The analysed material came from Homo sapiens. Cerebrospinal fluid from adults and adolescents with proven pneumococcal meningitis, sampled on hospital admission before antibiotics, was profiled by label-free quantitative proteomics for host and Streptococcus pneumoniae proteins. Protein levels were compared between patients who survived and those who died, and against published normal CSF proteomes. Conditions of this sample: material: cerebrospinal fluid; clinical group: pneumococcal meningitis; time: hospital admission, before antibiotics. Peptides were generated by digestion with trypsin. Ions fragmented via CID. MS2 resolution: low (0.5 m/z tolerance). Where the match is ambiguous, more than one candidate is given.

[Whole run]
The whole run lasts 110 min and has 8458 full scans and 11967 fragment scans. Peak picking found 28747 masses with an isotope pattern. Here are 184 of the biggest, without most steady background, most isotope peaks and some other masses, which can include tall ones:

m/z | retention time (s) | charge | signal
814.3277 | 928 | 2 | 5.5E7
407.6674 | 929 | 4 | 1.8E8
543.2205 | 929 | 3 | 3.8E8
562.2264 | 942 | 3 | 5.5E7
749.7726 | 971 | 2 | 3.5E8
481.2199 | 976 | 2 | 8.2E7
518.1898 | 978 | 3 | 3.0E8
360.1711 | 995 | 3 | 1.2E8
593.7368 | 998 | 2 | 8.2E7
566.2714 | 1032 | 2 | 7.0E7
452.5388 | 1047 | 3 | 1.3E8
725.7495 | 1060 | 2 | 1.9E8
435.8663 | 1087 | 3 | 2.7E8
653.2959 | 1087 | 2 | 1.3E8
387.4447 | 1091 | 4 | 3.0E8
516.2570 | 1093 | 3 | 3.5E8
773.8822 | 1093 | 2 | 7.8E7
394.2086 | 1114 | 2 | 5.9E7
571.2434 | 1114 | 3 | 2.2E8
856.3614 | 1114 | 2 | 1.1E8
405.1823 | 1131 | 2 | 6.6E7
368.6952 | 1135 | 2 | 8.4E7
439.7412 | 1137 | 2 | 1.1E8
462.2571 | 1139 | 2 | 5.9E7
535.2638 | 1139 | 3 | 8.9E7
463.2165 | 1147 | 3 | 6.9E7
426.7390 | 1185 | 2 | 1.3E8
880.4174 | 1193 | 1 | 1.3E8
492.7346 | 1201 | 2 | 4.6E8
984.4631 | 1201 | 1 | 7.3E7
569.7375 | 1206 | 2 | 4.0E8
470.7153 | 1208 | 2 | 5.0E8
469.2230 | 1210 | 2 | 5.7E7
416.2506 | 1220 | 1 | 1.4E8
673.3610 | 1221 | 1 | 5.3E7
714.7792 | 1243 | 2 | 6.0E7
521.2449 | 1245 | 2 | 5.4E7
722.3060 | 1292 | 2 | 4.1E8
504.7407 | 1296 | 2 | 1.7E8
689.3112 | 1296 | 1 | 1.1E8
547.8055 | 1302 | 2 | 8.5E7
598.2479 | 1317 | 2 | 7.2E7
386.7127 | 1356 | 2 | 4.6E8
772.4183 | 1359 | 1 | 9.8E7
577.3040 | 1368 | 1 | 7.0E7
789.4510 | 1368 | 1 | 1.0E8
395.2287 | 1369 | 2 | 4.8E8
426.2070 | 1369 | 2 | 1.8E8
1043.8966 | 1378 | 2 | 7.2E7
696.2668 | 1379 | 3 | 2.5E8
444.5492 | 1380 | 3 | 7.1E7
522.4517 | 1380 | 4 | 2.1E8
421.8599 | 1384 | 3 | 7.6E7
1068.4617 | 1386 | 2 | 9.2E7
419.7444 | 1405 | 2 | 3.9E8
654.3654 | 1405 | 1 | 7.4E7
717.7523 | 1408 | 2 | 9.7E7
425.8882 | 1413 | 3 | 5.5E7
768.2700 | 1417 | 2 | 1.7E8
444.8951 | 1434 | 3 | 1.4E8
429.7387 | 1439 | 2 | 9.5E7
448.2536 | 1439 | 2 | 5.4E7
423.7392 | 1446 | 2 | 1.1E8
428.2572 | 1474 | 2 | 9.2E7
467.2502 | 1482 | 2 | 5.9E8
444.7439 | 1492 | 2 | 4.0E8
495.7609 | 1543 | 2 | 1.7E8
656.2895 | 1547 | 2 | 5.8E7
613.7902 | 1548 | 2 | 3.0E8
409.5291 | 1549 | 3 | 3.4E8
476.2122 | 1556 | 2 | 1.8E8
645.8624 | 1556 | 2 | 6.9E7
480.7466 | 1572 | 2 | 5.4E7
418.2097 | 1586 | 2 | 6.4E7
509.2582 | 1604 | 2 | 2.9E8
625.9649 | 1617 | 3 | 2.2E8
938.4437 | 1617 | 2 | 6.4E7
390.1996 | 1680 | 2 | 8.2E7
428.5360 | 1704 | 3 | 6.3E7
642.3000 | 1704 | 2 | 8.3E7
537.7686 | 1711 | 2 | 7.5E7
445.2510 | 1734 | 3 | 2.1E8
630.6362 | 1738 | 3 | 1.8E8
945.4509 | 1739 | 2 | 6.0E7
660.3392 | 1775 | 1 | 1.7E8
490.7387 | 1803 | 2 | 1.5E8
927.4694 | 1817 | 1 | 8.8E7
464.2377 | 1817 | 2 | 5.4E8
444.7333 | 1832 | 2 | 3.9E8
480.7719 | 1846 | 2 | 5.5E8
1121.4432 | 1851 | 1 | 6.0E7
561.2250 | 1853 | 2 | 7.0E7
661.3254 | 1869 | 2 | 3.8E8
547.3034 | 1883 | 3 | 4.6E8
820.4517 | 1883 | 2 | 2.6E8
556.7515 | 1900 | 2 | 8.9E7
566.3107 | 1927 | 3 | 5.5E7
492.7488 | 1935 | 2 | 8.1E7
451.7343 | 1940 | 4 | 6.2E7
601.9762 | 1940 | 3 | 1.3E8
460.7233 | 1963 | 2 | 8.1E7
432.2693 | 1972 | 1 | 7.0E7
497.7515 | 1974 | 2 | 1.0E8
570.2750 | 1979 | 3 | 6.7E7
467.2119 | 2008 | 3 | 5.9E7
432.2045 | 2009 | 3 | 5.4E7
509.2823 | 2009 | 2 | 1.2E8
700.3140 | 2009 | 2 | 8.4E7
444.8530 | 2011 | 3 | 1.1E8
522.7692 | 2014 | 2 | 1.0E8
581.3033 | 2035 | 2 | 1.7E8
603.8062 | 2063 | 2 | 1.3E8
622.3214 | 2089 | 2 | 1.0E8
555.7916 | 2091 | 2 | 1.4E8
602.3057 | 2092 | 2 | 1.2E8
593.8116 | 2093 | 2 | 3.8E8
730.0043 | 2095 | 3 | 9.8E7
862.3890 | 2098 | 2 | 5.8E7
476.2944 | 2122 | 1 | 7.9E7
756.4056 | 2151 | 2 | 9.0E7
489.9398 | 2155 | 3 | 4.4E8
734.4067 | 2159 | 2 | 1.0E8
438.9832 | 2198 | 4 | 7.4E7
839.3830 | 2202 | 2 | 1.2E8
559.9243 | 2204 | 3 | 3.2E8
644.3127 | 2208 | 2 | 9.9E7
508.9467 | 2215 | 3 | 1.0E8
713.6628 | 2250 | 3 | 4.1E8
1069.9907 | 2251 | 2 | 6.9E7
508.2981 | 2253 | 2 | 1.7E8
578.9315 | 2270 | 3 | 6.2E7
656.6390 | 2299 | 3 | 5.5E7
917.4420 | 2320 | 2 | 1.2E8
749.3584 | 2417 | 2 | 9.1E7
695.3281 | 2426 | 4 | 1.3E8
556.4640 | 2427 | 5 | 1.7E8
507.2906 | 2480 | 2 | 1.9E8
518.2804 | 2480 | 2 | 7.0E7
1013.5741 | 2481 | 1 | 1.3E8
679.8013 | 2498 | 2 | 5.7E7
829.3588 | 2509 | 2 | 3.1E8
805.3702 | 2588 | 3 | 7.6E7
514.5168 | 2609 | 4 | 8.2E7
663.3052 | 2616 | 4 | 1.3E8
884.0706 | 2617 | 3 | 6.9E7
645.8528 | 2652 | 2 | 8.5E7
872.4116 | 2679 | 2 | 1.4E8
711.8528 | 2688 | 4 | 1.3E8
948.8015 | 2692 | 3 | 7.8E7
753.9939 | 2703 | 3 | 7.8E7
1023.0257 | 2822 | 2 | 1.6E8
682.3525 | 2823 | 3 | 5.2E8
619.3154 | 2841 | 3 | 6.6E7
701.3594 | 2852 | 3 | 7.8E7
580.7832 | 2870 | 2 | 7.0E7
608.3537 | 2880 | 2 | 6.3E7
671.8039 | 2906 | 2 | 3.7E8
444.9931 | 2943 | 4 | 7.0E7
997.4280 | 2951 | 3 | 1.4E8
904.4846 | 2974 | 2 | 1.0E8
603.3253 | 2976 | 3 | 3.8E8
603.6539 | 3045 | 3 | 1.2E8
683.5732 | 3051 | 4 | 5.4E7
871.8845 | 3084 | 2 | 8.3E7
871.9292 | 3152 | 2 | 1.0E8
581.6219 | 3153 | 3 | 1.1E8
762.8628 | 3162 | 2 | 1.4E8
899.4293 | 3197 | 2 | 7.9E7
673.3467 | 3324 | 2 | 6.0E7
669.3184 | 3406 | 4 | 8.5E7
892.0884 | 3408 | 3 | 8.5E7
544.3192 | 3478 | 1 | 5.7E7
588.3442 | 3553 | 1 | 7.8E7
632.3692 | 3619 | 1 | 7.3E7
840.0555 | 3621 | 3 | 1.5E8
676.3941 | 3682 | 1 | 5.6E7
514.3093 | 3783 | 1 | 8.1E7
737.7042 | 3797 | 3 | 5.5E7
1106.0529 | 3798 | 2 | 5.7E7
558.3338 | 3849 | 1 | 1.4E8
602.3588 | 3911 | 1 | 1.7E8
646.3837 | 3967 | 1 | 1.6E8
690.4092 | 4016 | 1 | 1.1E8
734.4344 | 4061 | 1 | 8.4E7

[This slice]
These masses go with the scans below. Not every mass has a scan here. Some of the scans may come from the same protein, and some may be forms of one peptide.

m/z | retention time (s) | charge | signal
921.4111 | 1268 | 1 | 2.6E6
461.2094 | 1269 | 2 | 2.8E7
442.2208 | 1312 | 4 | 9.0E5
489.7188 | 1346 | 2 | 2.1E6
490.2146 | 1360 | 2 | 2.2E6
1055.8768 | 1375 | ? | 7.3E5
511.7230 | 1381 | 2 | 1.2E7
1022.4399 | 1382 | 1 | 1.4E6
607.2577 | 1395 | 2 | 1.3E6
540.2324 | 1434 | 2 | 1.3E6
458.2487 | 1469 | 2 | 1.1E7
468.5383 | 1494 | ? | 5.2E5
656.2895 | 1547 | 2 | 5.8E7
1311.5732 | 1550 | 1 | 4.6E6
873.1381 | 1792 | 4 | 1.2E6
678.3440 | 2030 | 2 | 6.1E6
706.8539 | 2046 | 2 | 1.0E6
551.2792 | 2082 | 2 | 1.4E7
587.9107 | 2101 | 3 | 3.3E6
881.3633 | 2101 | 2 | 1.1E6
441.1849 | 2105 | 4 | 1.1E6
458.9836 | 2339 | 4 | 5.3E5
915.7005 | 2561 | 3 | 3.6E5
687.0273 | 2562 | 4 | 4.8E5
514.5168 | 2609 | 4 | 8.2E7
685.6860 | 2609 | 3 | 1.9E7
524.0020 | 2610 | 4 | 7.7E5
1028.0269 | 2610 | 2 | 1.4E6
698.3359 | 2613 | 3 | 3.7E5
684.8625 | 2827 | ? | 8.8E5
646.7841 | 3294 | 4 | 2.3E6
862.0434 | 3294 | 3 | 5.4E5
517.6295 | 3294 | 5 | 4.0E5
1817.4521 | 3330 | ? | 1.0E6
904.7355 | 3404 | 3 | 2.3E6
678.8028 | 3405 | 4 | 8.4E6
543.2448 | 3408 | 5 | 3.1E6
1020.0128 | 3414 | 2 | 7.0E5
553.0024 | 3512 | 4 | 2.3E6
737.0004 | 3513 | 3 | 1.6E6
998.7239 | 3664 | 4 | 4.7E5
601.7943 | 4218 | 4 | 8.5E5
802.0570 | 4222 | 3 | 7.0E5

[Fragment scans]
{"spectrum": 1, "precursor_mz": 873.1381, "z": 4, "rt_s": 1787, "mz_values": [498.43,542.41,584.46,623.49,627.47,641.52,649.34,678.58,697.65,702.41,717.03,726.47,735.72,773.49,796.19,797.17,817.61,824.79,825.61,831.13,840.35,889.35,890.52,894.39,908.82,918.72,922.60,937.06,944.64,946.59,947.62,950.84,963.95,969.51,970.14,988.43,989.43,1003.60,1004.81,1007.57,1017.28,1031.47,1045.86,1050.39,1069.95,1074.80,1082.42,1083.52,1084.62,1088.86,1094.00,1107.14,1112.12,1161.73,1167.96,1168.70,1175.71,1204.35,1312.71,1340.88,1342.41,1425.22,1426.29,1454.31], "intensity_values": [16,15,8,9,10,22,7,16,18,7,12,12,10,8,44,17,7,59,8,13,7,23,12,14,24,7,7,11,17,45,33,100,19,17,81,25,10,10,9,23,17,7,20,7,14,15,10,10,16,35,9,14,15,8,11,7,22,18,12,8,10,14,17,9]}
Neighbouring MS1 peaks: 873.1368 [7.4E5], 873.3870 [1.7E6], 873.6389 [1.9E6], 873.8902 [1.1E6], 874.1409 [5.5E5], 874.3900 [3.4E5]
Proposed sequence: [Carbamidomethyl]-AVGDKLPEC[Carbamidomethyl]EADDGC[Carbamidomethyl]PKPPEIAHGYVEHSVR [outside chance]; AVGD[Carbamidomethyl]KLPEC[Carbamidomethyl]EADDGC[Carbamidomethyl]PKPPEIAHGYVEHSVR [outside chance]; AVGDK[Carbamidomethyl]LPEC[Carbamidomethyl]EADDGC[Carbamidomethyl]PKPPEIAHGYVEHSVR [outside chance]; AVGDKLPEC[Carbamidomethyl]E[Carbamidomethyl]ADDGC[Carbamidomethyl]PKPPEIAHGYVEHSVR [outside chance]
From: Haptoglobin (HP, P00738), if the peptide is right
What each peak is, taking the likeliest candidate: 498.43 y4, 542.41 y9^2, 623.49 b6-H2O, 627.47 y5, 641.52 b6, 678.58 y18^3, 717.03 y19^3, 726.47 y6, 796.19 y14^2, 889.35 y7, 890.52 y7 13C, 908.82 y16^2, 946.59 y8, 947.62 y8 13C, 950.84 b17^2 or y25^3, 988.43 y26^3 or y17^2, 1017.28 y18^2, 1074.80 y19^2, 1112.12 b20^2, 1167.96 y21^2, 1168.70 b21^2, 1204.35 b22^2, 1425.22 y25^2

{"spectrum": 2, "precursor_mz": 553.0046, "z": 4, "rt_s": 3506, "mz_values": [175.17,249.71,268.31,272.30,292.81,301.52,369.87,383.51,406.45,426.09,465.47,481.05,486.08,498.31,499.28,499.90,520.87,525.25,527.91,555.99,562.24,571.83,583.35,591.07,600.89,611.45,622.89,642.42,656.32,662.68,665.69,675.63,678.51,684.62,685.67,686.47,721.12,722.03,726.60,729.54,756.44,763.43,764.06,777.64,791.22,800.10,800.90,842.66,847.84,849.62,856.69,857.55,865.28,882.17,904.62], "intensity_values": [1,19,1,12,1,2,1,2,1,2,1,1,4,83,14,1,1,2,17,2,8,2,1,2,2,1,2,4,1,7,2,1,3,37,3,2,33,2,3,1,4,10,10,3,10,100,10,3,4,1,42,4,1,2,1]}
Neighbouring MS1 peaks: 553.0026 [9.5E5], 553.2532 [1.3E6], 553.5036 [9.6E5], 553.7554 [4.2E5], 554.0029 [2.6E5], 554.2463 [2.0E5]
Proposed sequence: SAGWNIPIGLLYC[Carbamidomethyl]DLPEPR + a potassium ion in place of a proton (+37.956 Da) (site open) [probable]
From: Serotransferrin (TF, P02787)
What each peak is: 249.71 y4^2, 272.30 y2, 498.31 y4, 562.24 b11^2, 600.89 y9^2, 726.60 b7, 791.22 y13^2 or b14-H2O^2, 800.10 b14^2, 856.69 b15^2

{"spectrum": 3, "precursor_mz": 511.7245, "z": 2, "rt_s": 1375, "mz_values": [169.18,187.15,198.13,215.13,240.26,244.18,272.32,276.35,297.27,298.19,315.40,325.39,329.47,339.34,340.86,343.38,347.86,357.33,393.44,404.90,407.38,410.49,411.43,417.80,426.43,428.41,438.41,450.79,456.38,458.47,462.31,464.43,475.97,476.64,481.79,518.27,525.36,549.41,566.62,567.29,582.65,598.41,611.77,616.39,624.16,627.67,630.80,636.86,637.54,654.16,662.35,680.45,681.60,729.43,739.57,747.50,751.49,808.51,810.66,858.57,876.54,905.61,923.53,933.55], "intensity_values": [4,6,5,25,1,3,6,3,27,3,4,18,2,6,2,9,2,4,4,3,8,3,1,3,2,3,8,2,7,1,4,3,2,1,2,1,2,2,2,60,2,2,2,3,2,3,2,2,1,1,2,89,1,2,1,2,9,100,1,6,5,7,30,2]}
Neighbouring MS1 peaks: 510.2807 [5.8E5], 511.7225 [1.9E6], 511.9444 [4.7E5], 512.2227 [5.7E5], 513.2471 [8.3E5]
Proposed sequence: VDGALC[Carbamidomethyl]MEK [secure]
From: Hemopexin (HPX, P02790)
What each peak is: 187.15 a2, 215.13 b2, 244.18 a3, 272.32 b3, 276.35 y2, 325.39 b4-H2O, 343.38 b4, 404.90 y7^2, 407.38 y3, 428.41 a5, 438.41 b5-H2O, 456.38 b5, 462.31 y8^2, 567.29 y4, 598.41 b6-H2O, 616.39 b6, 680.45 y5, 681.60 y5 13C, 729.43 b7-H2O, 751.49 y6, 808.51 y7, 858.57 b8-H2O, 876.54 b8, 905.61 y8-H2O, 923.53 y8

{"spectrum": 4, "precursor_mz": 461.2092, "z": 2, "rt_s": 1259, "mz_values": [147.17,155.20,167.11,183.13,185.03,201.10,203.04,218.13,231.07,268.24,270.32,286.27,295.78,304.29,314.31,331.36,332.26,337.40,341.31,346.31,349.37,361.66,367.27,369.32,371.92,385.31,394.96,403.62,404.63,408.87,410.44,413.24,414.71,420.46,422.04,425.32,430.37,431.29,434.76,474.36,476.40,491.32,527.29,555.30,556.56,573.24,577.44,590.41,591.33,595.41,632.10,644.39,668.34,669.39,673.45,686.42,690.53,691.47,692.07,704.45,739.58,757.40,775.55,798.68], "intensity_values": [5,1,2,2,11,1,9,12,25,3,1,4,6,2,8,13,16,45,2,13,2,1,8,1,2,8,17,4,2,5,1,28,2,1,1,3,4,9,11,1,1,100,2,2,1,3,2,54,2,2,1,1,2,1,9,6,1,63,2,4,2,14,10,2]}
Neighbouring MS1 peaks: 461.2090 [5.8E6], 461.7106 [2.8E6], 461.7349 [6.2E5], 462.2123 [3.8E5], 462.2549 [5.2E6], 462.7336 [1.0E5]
Proposed sequence: DDTVC[Carbamidomethyl]LAK [secure]
From: Serotransferrin (TF, P02787)
What each peak is: 147.17 y1, 203.04 a2, 218.13 y2, 231.07 b2, 295.78 y5^2, 331.36 y3, 332.26 b3, 337.40 y6-H2O^2, 346.31 y6^2, 394.96 y7-H2O^2, 413.24 b4-H2O, 431.29 b4, 491.32 y4, 573.24 b5-H2O, 590.41 y5, 591.33 b5, 673.45 y6-H2O, 686.42 b6-H2O, 691.47 y6, 704.45 b6, 757.40 b7-H2O, 775.55 b7

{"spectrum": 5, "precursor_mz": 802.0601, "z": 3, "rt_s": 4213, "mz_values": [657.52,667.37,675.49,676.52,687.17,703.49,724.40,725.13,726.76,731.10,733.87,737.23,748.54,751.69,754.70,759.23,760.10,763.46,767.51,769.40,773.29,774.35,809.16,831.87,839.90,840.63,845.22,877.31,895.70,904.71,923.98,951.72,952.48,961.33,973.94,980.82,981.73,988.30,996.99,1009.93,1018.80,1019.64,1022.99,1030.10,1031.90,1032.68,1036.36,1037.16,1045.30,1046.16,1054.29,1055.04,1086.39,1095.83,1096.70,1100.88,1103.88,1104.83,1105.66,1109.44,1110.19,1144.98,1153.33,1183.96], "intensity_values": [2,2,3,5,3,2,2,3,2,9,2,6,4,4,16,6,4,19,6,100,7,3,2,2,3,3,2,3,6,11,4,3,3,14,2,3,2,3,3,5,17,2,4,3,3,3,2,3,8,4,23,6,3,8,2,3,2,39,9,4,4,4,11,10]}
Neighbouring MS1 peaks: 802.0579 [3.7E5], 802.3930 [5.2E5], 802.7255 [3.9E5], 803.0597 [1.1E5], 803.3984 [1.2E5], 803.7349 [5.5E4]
Proposed sequence: VPTADLEDVLPLAEDITNILSK plus a potassium ion in place of a proton (+37.956 Da), site not determined [probable]
From: Vitamin D-binding protein (GC, P02774)
What each peak is: 675.49 y6, 754.70 y14-H2O^2, 763.46 y14^2, 904.71 y16^2, 961.33 y17^2, 1018.80 y18^2, 1032.68 y9, 1054.29 y19^2, 1095.83 y20-H2O^2, 1104.83 y20^2, 1153.33 y21^2

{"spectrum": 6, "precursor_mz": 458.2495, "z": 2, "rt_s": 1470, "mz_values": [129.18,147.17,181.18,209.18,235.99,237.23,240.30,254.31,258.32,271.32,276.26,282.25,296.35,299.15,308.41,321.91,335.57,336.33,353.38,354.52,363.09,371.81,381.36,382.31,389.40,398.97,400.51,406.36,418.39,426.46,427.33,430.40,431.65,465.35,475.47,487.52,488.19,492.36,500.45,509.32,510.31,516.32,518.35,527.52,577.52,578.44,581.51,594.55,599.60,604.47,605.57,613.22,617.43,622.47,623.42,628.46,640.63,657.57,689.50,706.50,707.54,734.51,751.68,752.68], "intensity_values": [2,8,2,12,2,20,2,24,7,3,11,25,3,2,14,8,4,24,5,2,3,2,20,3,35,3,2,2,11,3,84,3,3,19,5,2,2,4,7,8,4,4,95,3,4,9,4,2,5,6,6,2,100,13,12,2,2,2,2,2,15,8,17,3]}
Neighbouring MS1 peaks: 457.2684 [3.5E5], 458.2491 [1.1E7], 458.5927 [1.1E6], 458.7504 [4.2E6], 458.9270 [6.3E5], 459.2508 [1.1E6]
Proposed sequence: [Carbamidomethyl]-QLVEIEK [favoured]
From: Haptoglobin (HP, P00738) (or a close relative), if the peptide is right
What each peak is: 129.18 y1-H2O, 147.17 y1, 271.32 a2, 276.26 y2, 282.25 b2-NH3, 299.15 b2, 381.36 b3-NH3, 382.31 b3-NH3 13C, 389.40 y3, 509.32 b4-H2O, 518.35 y4, 617.43 y5, 622.47 b5-H2O

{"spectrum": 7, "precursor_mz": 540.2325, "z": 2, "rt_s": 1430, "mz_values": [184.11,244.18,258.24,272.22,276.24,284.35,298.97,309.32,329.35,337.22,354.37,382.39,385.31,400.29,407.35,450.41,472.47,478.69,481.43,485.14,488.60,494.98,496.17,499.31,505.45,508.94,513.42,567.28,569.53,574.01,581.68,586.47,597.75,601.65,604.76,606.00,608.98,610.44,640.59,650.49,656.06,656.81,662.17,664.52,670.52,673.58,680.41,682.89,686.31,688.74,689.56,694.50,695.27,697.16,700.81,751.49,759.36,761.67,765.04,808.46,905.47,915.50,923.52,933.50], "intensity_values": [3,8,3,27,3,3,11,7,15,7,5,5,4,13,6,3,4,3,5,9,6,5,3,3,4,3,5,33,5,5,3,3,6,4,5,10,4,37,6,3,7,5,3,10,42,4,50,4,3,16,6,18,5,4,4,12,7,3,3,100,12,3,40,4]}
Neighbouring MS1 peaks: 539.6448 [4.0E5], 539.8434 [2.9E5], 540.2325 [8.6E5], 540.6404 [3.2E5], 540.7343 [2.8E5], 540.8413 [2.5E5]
Relative to scan 3, the neutral mass is about 57.02 Da heavier. Shared peaks include scan 3's y2, y3, y4, y5, y6, y7 and y8. Moved by the same mass: that scan's b2 to 272.22, b3 to 329.35, b4 to 400.29, b5 to 513.42, b8 to 933.50.
Proposed sequence: [Carbamidomethyl]-VDGALC[Carbamidomethyl]MEK [favoured]
From: Hemopexin (HPX, P02790), if the peptide is right
What each peak is: 244.18 a2, 258.24 y2-H2O, 272.22 b2, 276.24 y2, 329.35 b3, 400.29 b4, 407.35 y3, 513.42 b5, 567.28 y4, 680.41 y5, 751.49 y6, 808.46 y7, 905.47 y8-H2O or a8, 915.50 b8-H2O, 923.52 y8, 933.50 b8

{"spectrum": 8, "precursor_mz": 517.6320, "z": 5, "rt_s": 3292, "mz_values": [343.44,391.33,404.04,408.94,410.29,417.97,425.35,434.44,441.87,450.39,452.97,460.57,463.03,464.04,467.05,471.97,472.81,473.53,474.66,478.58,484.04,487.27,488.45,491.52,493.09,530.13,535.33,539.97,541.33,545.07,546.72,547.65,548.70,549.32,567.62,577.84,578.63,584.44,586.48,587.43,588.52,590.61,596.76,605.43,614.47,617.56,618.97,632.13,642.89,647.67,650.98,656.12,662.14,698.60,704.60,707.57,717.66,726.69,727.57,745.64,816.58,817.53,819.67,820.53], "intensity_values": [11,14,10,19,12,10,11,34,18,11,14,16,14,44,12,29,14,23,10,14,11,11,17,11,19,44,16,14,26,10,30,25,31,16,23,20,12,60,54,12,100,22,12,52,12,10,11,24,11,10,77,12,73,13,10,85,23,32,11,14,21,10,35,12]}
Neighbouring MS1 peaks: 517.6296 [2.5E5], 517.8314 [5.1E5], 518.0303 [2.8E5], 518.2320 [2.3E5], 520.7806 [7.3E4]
Proposed sequence: SM[Oxidation]GGKEDLIWELLNQAQEHFGK plus a potassium ion in place of a proton (+37.956 Da), site not determined [probable]
From: Serotransferrin (TF, P02787)
What each peak is: 488.45 y4, 584.44 y14^3, 586.48 y10^2, 642.89 y11^2, 650.98 b11^2, 707.57 b12^2, 726.69 y12^2, 819.67 y13^2

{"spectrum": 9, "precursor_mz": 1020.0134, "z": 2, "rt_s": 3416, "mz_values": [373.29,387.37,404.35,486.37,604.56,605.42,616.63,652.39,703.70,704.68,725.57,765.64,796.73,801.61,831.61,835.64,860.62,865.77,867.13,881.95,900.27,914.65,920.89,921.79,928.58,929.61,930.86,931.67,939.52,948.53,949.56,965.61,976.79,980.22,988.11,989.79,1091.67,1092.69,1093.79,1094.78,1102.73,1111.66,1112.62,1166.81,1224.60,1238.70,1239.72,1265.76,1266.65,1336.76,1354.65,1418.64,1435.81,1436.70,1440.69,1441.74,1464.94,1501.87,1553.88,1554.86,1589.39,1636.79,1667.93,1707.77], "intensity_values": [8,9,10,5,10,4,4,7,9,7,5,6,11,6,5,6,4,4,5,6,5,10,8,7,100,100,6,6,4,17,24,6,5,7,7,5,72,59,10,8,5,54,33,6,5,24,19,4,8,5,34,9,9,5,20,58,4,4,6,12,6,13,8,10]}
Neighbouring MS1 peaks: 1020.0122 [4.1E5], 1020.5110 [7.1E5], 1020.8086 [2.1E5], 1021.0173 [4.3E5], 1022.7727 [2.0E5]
Proposed sequence: LVC[Carbamidomethyl]LISDFYPGAVTVAWK [secure]
From: Immunoglobulin lambda-1 light chain (P0DOX8) (or a close relative)
What each peak is: 373.29 b3, 387.37 y3-NH3, 404.35 y3, 604.56 y5, 605.42 y5 13C, 801.61 b7, 831.61 y8, 928.58 y9, 948.53 b8, 1091.67 y10, 1092.69 y10 13C, 1111.66 b9, 1112.62 b9 13C, 1238.70 y11, 1239.72 y11 13C, 1265.76 b11, 1435.81 b13, 1436.70 b13 13C, 1440.69 y13, 1553.88 y14

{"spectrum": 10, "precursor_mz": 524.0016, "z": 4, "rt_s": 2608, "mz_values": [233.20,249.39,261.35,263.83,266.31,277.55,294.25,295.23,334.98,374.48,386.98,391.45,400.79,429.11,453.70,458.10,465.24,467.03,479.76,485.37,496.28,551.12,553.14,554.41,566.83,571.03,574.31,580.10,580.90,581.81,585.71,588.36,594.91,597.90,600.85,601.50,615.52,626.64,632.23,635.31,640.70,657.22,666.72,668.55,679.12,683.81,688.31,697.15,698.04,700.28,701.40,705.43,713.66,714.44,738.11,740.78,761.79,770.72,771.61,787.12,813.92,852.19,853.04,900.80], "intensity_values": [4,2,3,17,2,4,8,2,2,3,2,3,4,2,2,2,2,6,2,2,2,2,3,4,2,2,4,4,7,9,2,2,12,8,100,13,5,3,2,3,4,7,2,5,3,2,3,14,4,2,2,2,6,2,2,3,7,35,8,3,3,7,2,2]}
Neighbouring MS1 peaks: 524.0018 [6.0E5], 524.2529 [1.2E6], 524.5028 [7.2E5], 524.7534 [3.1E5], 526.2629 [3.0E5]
Proposed sequence: RHPYFYAPELLFFAKR and a calcium ion in place of two protons (+37.947 Da), position not fixed by the fragments [probable]
From: Albumin (ALB, P02768)
What each peak is: 294.25 b2, 554.41 b4, 580.10 y9^2, 594.91 y14-H2O^3, 615.52 y10^2, 668.55 y5, 697.15 y11^2, 713.66 b11^2, 770.72 y12^2, 787.12 b12^2

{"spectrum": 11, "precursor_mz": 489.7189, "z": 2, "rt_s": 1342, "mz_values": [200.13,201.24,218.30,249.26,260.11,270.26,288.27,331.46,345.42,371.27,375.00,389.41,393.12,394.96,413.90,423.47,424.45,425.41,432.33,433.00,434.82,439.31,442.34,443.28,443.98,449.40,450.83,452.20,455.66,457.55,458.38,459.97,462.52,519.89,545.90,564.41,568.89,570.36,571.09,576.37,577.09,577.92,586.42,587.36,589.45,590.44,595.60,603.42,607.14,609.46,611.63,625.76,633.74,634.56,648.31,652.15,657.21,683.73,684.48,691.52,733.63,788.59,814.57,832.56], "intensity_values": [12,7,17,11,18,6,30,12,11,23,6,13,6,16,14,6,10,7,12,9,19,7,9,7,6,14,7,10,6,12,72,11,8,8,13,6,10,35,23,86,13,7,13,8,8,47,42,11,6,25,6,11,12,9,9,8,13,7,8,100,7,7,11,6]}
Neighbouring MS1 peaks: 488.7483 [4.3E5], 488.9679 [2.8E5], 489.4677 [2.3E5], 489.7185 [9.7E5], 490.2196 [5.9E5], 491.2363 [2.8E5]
Proposed sequence: [Carbamidomethyl]-DDTVC[Carbamidomethyl]LAK [outside chance]; DD[Carbamidomethyl]TVC[Carbamidomethyl]LAK [outside chance]; D[Carbamidomethyl]DTVC[Carbamidomethyl]LAK [outside chance]
From: Serotransferrin (TF, P02787), if the peptide is right
What each peak is, taking the likeliest candidate: 218.30 y2, 270.26 b2-H2O, 288.27 b2, 331.46 y3, 371.27 b3-H2O, 389.41 b3, 590.44 y5, 648.31 b5, 691.52 y6, 788.59 y7-H2O, 814.57 b7-H2O, 832.56 b7

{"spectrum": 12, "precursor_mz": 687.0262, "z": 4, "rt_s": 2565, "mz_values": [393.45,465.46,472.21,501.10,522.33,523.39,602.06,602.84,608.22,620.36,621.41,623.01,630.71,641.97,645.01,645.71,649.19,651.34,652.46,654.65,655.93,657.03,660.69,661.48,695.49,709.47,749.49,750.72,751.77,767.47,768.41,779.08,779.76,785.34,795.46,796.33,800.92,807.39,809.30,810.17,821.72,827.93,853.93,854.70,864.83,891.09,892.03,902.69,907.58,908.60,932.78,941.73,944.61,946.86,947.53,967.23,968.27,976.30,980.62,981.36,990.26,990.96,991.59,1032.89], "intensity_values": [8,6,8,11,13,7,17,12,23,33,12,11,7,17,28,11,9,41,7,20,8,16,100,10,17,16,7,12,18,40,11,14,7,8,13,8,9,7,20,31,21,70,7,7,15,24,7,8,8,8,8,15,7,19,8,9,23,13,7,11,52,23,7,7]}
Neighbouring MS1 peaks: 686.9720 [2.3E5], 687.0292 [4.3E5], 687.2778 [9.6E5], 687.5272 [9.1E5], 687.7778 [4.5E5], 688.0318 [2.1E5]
Proposed sequence: HQPQEFPTYVEPTNDEIC[Carbamidomethyl]EAFR, carrying a calcium ion in place of two protons (+37.947 Da) at an undetermined site [probable]
From: Vitamin D-binding protein (GC, P02774)
What each peak is: 393.45 y3, 522.33 y4, 620.36 b5, 621.41 b5 13C, 695.49 y11^2, 749.49 b6-H2O, 767.47 b6, 768.41 b6 13C, 795.46 y6, 796.33 y6 13C, 809.30 y13^2, 891.09 y14^2, 941.73 y15^2, 947.53 b8-H2O, 976.30 b16^2, 990.26 y16^2

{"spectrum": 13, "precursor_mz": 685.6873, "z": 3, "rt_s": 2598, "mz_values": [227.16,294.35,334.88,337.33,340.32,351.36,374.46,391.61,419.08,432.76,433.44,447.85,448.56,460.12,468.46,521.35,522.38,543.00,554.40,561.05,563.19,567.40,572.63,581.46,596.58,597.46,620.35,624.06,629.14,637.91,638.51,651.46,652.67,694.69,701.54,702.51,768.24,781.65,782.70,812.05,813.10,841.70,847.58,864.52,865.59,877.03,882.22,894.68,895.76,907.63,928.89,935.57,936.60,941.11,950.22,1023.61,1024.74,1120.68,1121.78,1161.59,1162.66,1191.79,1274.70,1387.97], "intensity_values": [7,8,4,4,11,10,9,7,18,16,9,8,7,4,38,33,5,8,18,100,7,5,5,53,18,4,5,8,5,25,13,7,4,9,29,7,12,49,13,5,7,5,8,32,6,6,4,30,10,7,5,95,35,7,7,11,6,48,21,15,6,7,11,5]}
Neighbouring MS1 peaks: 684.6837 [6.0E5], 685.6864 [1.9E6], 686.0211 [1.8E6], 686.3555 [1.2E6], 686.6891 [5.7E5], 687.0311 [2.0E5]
Against scan 10, this peptide measures about 37.94 Da lighter. Shared peaks include that scan's b2 and b4. Moved by the same mass, divided by the ion's charge: that scan's b11^2 to 694.69, b12^2 to 768.24, y9^2 to 561.05, y10^2 to 596.58.
Proposed sequence: RHPYFYAPELLFFAKR [secure]
From: Albumin (ALB, P02768)
What each peak is: 294.35 b2, 334.88 y5^2, 351.36 b5^2, 374.46 y3 or y9^3, 432.76 b6^2, 447.85 y7^2, 468.46 b7^2, 521.35 y4, 522.38 y4 13C, 554.40 b4, 561.05 y9^2, 581.46 b9^2, 596.58 y10^2, 637.91 b10^2, 651.46 y5-NH3, 694.69 b11^2, 701.54 b5, 702.51 b5 13C, 768.24 b12^2, 781.65 y6, 782.70 y6 13C, 841.70 b13^2, 847.58 b6-NH3, 864.52 b6, 865.59 b6 13C, 877.03 b14^2, 894.68 y7, 895.76 y7 13C, 935.57 b7, 936.60 b7 13C, 950.22 y15^2, 1023.61 y8, 1024.74 y8 13C, 1120.68 y9, 1121.78 y9 13C, 1161.59 b9, 1162.66 b9 13C, 1191.79 y10, 1274.70 b10, 1387.97 b11

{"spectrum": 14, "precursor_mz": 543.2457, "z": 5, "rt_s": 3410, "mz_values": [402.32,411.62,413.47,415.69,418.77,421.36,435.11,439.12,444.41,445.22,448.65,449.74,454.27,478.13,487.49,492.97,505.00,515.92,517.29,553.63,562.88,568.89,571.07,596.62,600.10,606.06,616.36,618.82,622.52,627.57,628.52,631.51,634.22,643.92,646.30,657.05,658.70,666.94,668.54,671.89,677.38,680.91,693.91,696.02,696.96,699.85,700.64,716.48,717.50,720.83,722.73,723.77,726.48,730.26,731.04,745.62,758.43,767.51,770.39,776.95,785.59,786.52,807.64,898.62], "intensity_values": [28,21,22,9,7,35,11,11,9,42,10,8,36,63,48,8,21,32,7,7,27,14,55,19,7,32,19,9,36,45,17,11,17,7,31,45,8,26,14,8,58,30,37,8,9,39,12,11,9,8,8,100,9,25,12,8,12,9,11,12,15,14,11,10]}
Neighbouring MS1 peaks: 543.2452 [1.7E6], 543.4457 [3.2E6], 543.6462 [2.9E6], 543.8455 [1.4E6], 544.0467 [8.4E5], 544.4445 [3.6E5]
Proposed sequence: RMPC[Carbamidomethyl]AEDYLSVVLNQLC[Carbamidomethyl]VLHEK plus a calcium ion in place of two protons (+37.947 Da), site not determined [probable]
From: Albumin (ALB, P02768)
What each peak is: 517.29 a4, 606.06 y15^3, 616.36 b5, 627.57 y10^2, 631.51 b10^2, 657.05 y16^3, 671.89 b11-H2O^2, 680.91 b11^2, 699.85 y17^3, 726.48 y12^2, 730.26 b12^2, 785.59 y6, 898.62 y7

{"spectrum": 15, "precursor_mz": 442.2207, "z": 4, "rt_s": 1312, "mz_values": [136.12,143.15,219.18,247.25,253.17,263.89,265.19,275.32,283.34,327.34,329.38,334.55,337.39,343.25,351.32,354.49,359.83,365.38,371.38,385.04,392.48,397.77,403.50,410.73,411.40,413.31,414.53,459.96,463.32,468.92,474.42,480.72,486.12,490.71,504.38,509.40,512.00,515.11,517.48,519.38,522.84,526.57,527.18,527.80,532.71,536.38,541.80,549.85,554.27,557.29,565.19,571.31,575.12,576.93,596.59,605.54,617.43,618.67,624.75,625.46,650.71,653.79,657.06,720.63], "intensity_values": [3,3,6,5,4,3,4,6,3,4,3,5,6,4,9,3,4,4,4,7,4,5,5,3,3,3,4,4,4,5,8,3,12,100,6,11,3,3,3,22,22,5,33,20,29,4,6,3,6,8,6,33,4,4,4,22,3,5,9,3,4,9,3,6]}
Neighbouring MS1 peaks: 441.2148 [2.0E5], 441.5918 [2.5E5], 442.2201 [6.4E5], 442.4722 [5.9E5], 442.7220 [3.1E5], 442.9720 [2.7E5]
Proposed sequence: [Carbamidomethyl]-LRTEGDGVYTLNDKK [uncertain]; LRTE[Carbamidomethyl]GDGVYTLNDKK [outside chance]
From: Haptoglobin (HP, P00738) (or a close relative), if the peptide is right
What each peak is, taking the likeliest candidate: 136.12 imm(Y), 143.15 a1, 275.32 y2, 327.34 b2, 490.71 y8^2, 504.38 y4, 519.38 y9^2, 532.71 y14^3, 557.29 b4, 605.54 y11^2, 617.43 y5

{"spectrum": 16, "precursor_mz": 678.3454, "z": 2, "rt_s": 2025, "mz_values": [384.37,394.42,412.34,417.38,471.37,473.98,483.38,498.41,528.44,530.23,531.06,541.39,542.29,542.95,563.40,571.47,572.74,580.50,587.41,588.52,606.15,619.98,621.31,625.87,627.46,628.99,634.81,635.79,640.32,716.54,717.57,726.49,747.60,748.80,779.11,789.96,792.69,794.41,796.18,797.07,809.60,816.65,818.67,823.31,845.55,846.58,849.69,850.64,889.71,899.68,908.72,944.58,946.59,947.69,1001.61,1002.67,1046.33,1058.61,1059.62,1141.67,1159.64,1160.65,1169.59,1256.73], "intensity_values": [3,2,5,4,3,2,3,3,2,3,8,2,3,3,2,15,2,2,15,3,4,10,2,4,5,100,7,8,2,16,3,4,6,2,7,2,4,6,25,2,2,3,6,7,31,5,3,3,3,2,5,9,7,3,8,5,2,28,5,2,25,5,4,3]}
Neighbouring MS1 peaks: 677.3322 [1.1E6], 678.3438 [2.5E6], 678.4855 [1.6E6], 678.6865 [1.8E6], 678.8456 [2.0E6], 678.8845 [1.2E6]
Proposed sequence: VPTGGVEEGLLER [secure]
From: Immunoglobulin delta heavy chain (P0DOX3) (or a close relative)
What each peak is: 384.37 a5, 412.34 b5, 417.38 y3, 483.38 a6, 571.47 y11-H2O^2, 587.41 y5, 588.52 y5 13C, 619.98 y12-H2O^2, 628.99 y12^2, 640.32 b7, 716.54 y6, 717.57 y6 13C, 845.55 y7, 846.58 y7 13C, 944.58 y8, 1001.61 y9, 1002.67 y9 13C, 1058.61 y10, 1059.62 y10 13C, 1141.67 y11-H2O, 1159.64 y11, 1160.65 y11 13C, 1256.73 y12

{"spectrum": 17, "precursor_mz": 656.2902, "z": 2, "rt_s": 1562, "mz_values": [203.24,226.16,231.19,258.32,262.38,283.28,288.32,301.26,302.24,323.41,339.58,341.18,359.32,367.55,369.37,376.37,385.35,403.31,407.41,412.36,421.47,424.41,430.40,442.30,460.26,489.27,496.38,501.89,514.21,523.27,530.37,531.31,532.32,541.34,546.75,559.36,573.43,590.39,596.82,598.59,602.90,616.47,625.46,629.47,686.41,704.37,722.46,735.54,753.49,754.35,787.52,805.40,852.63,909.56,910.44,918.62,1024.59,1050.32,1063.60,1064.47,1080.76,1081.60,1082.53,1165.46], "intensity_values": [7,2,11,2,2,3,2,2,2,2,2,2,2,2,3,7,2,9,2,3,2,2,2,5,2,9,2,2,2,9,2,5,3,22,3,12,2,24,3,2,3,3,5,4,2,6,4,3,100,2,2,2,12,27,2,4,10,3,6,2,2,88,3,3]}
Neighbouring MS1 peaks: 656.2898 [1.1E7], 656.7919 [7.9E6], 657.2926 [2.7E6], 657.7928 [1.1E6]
Proposed sequence: TEGDGVYTLNDK [secure]
From: Haptoglobin (HP, P00738) (or a close relative)
What each peak is: 203.24 a2, 231.19 b2, 288.32 b3, 359.32 y3-NH3, 376.37 y3, 385.35 b4-H2O, 403.31 b4, 442.30 b5-H2O, 460.26 b5, 489.27 y4, 531.31 a6, 541.34 b6-H2O or y10^2, 559.36 b6, 590.39 y5, 704.37 b7-H2O, 722.46 b7, 735.54 y6-H2O, 753.49 y6, 754.35 y6 13C, 805.40 b8-H2O, 852.63 y7, 909.56 y8, 910.44 y8 13C, 918.62 b9-H2O, 1024.59 y9, 1063.60 y10-H2O, 1064.47 y10-H2O 13C, 1081.60 y10, 1082.53 y10 13C, 1165.46 b11

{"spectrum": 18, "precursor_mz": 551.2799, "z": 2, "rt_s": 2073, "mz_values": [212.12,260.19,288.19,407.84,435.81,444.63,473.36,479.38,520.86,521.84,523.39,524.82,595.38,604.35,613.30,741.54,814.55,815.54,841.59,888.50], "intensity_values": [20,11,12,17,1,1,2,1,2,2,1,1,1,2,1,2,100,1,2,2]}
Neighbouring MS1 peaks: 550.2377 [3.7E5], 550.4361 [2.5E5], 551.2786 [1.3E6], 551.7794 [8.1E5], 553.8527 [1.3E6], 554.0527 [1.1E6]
Proposed sequence: [Carbamidomethyl]-VMPIC[Carbamidomethyl]LPSK [uncertain]
From: Haptoglobin (HP, P00738) (or a close relative), if the peptide is right
What each peak is: 260.19 a2, 288.19 b2, 407.84 y7^2, 473.36 y8^2, 814.55 y7, 815.54 y7 13C

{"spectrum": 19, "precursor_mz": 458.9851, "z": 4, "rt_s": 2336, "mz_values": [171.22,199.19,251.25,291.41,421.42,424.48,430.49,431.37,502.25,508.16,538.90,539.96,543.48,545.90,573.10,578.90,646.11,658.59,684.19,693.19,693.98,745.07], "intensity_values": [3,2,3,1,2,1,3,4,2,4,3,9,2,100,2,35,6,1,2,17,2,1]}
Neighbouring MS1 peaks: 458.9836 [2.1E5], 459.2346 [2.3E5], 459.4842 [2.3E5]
Proposed sequence: unidentified

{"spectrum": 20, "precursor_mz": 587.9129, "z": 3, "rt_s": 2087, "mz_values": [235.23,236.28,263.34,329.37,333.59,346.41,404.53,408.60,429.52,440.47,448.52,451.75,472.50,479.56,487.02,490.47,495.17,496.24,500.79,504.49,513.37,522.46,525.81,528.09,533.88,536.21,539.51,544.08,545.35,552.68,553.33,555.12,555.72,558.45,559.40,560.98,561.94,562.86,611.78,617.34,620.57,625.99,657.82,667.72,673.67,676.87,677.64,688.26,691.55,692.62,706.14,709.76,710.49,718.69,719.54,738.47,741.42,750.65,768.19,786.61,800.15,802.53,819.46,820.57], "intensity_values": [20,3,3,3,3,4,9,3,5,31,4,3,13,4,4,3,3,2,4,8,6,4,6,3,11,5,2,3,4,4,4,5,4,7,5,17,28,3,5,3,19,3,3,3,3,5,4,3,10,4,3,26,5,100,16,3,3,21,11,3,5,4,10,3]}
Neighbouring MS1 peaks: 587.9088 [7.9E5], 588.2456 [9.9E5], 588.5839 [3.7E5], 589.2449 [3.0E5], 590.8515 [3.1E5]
Proposed sequence: YVM[Oxidation]LPVADQDQC[Carbamidomethyl]IR plus a potassium ion in place of a proton (+37.956 Da), site not determined [probable]
From: Haptoglobin (HP, P00738)
What each peak is: 235.23 a2, 263.34 b2, 448.52 y3, 472.50 b8^2, 620.57 b5 or y10^2, 691.55 y5, 692.62 y5 13C, 750.65 y12^2, 819.46 y6, 820.57 y6 13C

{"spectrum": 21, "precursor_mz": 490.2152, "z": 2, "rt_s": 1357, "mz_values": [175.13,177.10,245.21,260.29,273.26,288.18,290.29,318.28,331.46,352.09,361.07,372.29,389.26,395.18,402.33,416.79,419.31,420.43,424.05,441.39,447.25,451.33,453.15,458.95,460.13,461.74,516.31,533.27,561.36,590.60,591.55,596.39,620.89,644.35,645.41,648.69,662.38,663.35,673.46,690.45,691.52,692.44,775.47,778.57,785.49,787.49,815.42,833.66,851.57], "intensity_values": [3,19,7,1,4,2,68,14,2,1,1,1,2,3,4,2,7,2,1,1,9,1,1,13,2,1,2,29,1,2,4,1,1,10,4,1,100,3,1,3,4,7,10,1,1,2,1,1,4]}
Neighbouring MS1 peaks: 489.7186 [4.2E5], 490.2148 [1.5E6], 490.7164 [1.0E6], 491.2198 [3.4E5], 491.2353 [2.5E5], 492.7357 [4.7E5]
Proposed sequence: [Carbamidomethyl]-FLENEDR [favoured]
From: Alpha-1-antitrypsin (SERPINA1, P01009), if the peptide is right
What each peak is: 175.13 y1, 177.10 a1, 273.26 y2-NH3, 290.29 y2 or a2, 318.28 b2, 402.33 y3-NH3, 447.25 b3, 516.31 y4-NH3, 533.27 y4, 644.35 y5-H2O, 662.38 y5, 663.35 y5 13C, 690.45 b5, 775.47 y6

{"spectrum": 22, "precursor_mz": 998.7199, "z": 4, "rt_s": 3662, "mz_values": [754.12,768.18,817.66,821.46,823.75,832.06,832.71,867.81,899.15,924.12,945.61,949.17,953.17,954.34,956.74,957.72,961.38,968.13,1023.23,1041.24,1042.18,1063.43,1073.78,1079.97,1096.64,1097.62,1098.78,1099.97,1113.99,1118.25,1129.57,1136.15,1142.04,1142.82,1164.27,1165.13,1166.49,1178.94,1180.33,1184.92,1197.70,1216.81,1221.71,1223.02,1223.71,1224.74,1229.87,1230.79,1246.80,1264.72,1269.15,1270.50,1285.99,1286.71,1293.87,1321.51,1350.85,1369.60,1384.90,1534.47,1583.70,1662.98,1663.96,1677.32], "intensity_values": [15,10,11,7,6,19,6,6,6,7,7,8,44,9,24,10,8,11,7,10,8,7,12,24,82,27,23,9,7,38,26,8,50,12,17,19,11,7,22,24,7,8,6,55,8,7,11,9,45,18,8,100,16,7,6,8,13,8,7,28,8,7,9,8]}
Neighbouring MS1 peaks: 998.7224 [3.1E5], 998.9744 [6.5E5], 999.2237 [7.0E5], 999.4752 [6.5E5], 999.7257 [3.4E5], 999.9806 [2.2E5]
Proposed sequence: unidentified

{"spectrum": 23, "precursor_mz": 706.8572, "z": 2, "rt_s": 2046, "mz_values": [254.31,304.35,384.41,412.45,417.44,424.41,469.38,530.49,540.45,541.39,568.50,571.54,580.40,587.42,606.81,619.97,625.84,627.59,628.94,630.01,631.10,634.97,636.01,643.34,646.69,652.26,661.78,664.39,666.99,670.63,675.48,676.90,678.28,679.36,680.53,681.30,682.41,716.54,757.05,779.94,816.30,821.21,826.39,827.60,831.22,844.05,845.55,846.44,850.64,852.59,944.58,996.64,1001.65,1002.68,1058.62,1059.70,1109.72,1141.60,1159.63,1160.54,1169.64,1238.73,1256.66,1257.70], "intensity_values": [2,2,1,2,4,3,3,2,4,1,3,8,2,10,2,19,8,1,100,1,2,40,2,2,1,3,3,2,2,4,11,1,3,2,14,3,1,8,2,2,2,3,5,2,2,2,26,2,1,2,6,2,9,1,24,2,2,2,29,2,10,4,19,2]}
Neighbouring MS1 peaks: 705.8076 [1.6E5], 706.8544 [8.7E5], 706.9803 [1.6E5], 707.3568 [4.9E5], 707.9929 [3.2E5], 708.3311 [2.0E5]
Against scan 16, this peptide measures about 57.02 Da heavier. Recurring here: scan 16's y6, y7, y8, y9, y10, y11, y12 and y12^2. Shifted by that mass: scan 16's b5 to 469.38.
Proposed sequence: [Carbamidomethyl]-VPTGGVEEGLLER [probable]
From: Immunoglobulin delta heavy chain (P0DOX3) (or a close relative)
What each peak is: 304.35 y2, 417.44 y3, 469.38 b5, 540.45 a6, 568.50 b6, 580.40 y11^2, 587.42 y5, 619.97 y12-H2O^2, 628.94 y12^2, 716.54 y6, 826.39 b8, 845.55 y7, 846.44 y7 13C, 944.58 y8, 1001.65 y9, 1002.68 y9 13C, 1058.62 y10, 1059.70 y10 13C, 1109.72 b11, 1159.63 y11, 1160.54 y11 13C, 1256.66 y12, 1257.70 y12 13C

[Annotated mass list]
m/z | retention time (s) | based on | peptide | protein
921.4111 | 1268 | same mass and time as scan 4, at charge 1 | DDTVC[Carbamidomethyl]LAK | TF
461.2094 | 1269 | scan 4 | DDTVC[Carbamidomethyl]LAK | TF
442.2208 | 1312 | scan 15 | [Carbamidomethyl]-LRTEGDGVYTLNDKK (uncertain) | HP (or a close relative), if the peptide is right
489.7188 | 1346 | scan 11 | [Carbamidomethyl]-DDTVC[Carbamidomethyl]LAK (only a guess) | TF, if the peptide is right
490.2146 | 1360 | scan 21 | [Carbamidomethyl]-FLENEDR (uncertain) | SERPINA1, if the peptide is right
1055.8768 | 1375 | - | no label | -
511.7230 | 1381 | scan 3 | VDGALC[Carbamidomethyl]MEK | HPX
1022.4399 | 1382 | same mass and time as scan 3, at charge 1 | VDGALC[Carbamidomethyl]MEK | HPX
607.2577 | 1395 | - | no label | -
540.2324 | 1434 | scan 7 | [Carbamidomethyl]-VDGALC[Carbamidomethyl]MEK (uncertain) | HPX, if the peptide is right
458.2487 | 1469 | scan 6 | [Carbamidomethyl]-QLVEIEK (uncertain) | HP (or a close relative), if the peptide is right
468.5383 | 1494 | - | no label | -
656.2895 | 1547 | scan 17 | TEGDGVYTLNDK | HP (or a close relative)
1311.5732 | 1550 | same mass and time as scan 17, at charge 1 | TEGDGVYTLNDK | HP (or a close relative)
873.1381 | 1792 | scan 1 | [Carbamidomethyl]-AVGDKLPEC[Carbamidomethyl]EADDGC[Carbamidomethyl]PKPPEIAHGYVEHSVR (only a guess) | HP, if the peptide is right
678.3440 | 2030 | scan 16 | VPTGGVEEGLLER | Immunoglobulin delta heavy chain (P0DOX3) (or a close relative)
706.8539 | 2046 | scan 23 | [Carbamidomethyl]-VPTGGVEEGLLER | Immunoglobulin delta heavy chain (P0DOX3) (or a close relative)
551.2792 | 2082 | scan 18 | [Carbamidomethyl]-VMPIC[Carbamidomethyl]LPSK (only a guess) | HP (or a close relative), if the peptide is right
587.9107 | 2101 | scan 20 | YVM[Oxidation]LPVADQDQC[Carbamidomethyl]IR, carrying a potassium ion in place of a proton (+37.956 Da) at an undetermined site | HP
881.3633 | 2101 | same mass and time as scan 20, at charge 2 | YVM[Oxidation]LPVADQDQC[Carbamidomethyl]IR with a potassium ion in place of a proton (+37.956 Da); the site is not settled | HP
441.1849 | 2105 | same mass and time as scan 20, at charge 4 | YVM[Oxidation]LPVADQDQC[Carbamidomethyl]IR and a potassium ion in place of a proton (+37.956 Da), position not fixed by the fragments | HP
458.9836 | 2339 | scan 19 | no label | -
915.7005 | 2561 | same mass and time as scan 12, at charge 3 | HQPQEFPTYVEPTNDEIC[Carbamidomethyl]EAFR and a calcium ion in place of two protons (+37.947 Da), position not fixed by the fragments | GC
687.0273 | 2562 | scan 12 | HQPQEFPTYVEPTNDEIC[Carbamidomethyl]EAFR with a calcium ion in place of two protons (+37.947 Da); the site is not settled | GC
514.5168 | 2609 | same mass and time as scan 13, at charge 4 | RHPYFYAPELLFFAKR | ALB
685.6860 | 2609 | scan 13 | RHPYFYAPELLFFAKR | ALB
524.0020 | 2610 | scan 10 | RHPYFYAPELLFFAKR plus a calcium ion in place of two protons (+37.947 Da), site not determined | ALB
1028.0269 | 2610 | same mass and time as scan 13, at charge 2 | RHPYFYAPELLFFAKR | ALB
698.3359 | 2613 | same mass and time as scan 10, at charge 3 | RHPYFYAPELLFFAKR and a calcium ion in place of two protons (+37.947 Da), position not fixed by the fragments | ALB
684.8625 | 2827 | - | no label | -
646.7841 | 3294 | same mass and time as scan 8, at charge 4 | SM[Oxidation]GGKEDLIWELLNQAQEHFGK and a potassium ion in place of a proton (+37.956 Da), position not fixed by the fragments | TF
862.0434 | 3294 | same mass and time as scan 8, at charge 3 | SM[Oxidation]GGKEDLIWELLNQAQEHFGK plus a potassium ion in place of a proton (+37.956 Da), site not determined | TF
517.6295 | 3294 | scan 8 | SM[Oxidation]GGKEDLIWELLNQAQEHFGK plus a potassium ion in place of a proton (+37.956 Da), site not determined | TF
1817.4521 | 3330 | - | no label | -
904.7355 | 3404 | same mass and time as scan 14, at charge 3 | RMPC[Carbamidomethyl]AEDYLSVVLNQLC[Carbamidomethyl]VLHEK plus a calcium ion in place of two protons (+37.947 Da), site not determined | ALB
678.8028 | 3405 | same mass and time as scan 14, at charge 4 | RMPC[Carbamidomethyl]AEDYLSVVLNQLC[Carbamidomethyl]VLHEK and a calcium ion in place of two protons (+37.947 Da), position not fixed by the fragments | ALB
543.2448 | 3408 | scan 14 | RMPC[Carbamidomethyl]AEDYLSVVLNQLC[Carbamidomethyl]VLHEK and a calcium ion in place of two protons (+37.947 Da), position not fixed by the fragments | ALB
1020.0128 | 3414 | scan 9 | LVC[Carbamidomethyl]LISDFYPGAVTVAWK | Immunoglobulin lambda-1 light chain (P0DOX8) (or a close relative)
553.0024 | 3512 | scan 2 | SAGWNIPIGLLYC[Carbamidomethyl]DLPEPR with a potassium ion in place of a proton (+37.956 Da); the site is not settled | TF
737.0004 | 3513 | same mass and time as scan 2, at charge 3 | SAGWNIPIGLLYC[Carbamidomethyl]DLPEPR with a potassium ion in place of a proton (+37.956 Da) (unlocalised) | TF
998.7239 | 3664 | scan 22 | no label | -
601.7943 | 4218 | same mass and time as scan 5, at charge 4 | VPTADLEDVLPLAEDITNILSK, carrying a potassium ion in place of a proton (+37.956 Da) at an undetermined site | GC
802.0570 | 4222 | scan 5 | VPTADLEDVLPLAEDITNILSK and a potassium ion in place of a proton (+37.956 Da), position not fixed by the fragments | GC

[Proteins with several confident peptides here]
- Scans 2, 4 and 8: 3 peptides of Serotransferrin (TF, P02787). These scans cover residues 144-162, 274-295 and 652-659 of its 698 residues. Scan 11 may belong here too.
- Scans 5 and 12: 2 peptides of Vitamin D-binding protein (GC, P02774). These scans cover residues 128-149 and 243-264 of its 474 residues.
- Scans 10, 13 and 14: 2 peptides of Albumin (ALB, P02768). These scans cover residues 169-184 and 469-490 of its 609 residues.
- Scans 17 and 20: 2 peptides of Haptoglobin (HP, P00738). These scans cover residues 60-71 and 298-311 of its 406 residues. 1 of the peptides could also come from a close relative. Scans 1, 6, 15 and 18 may belong here too.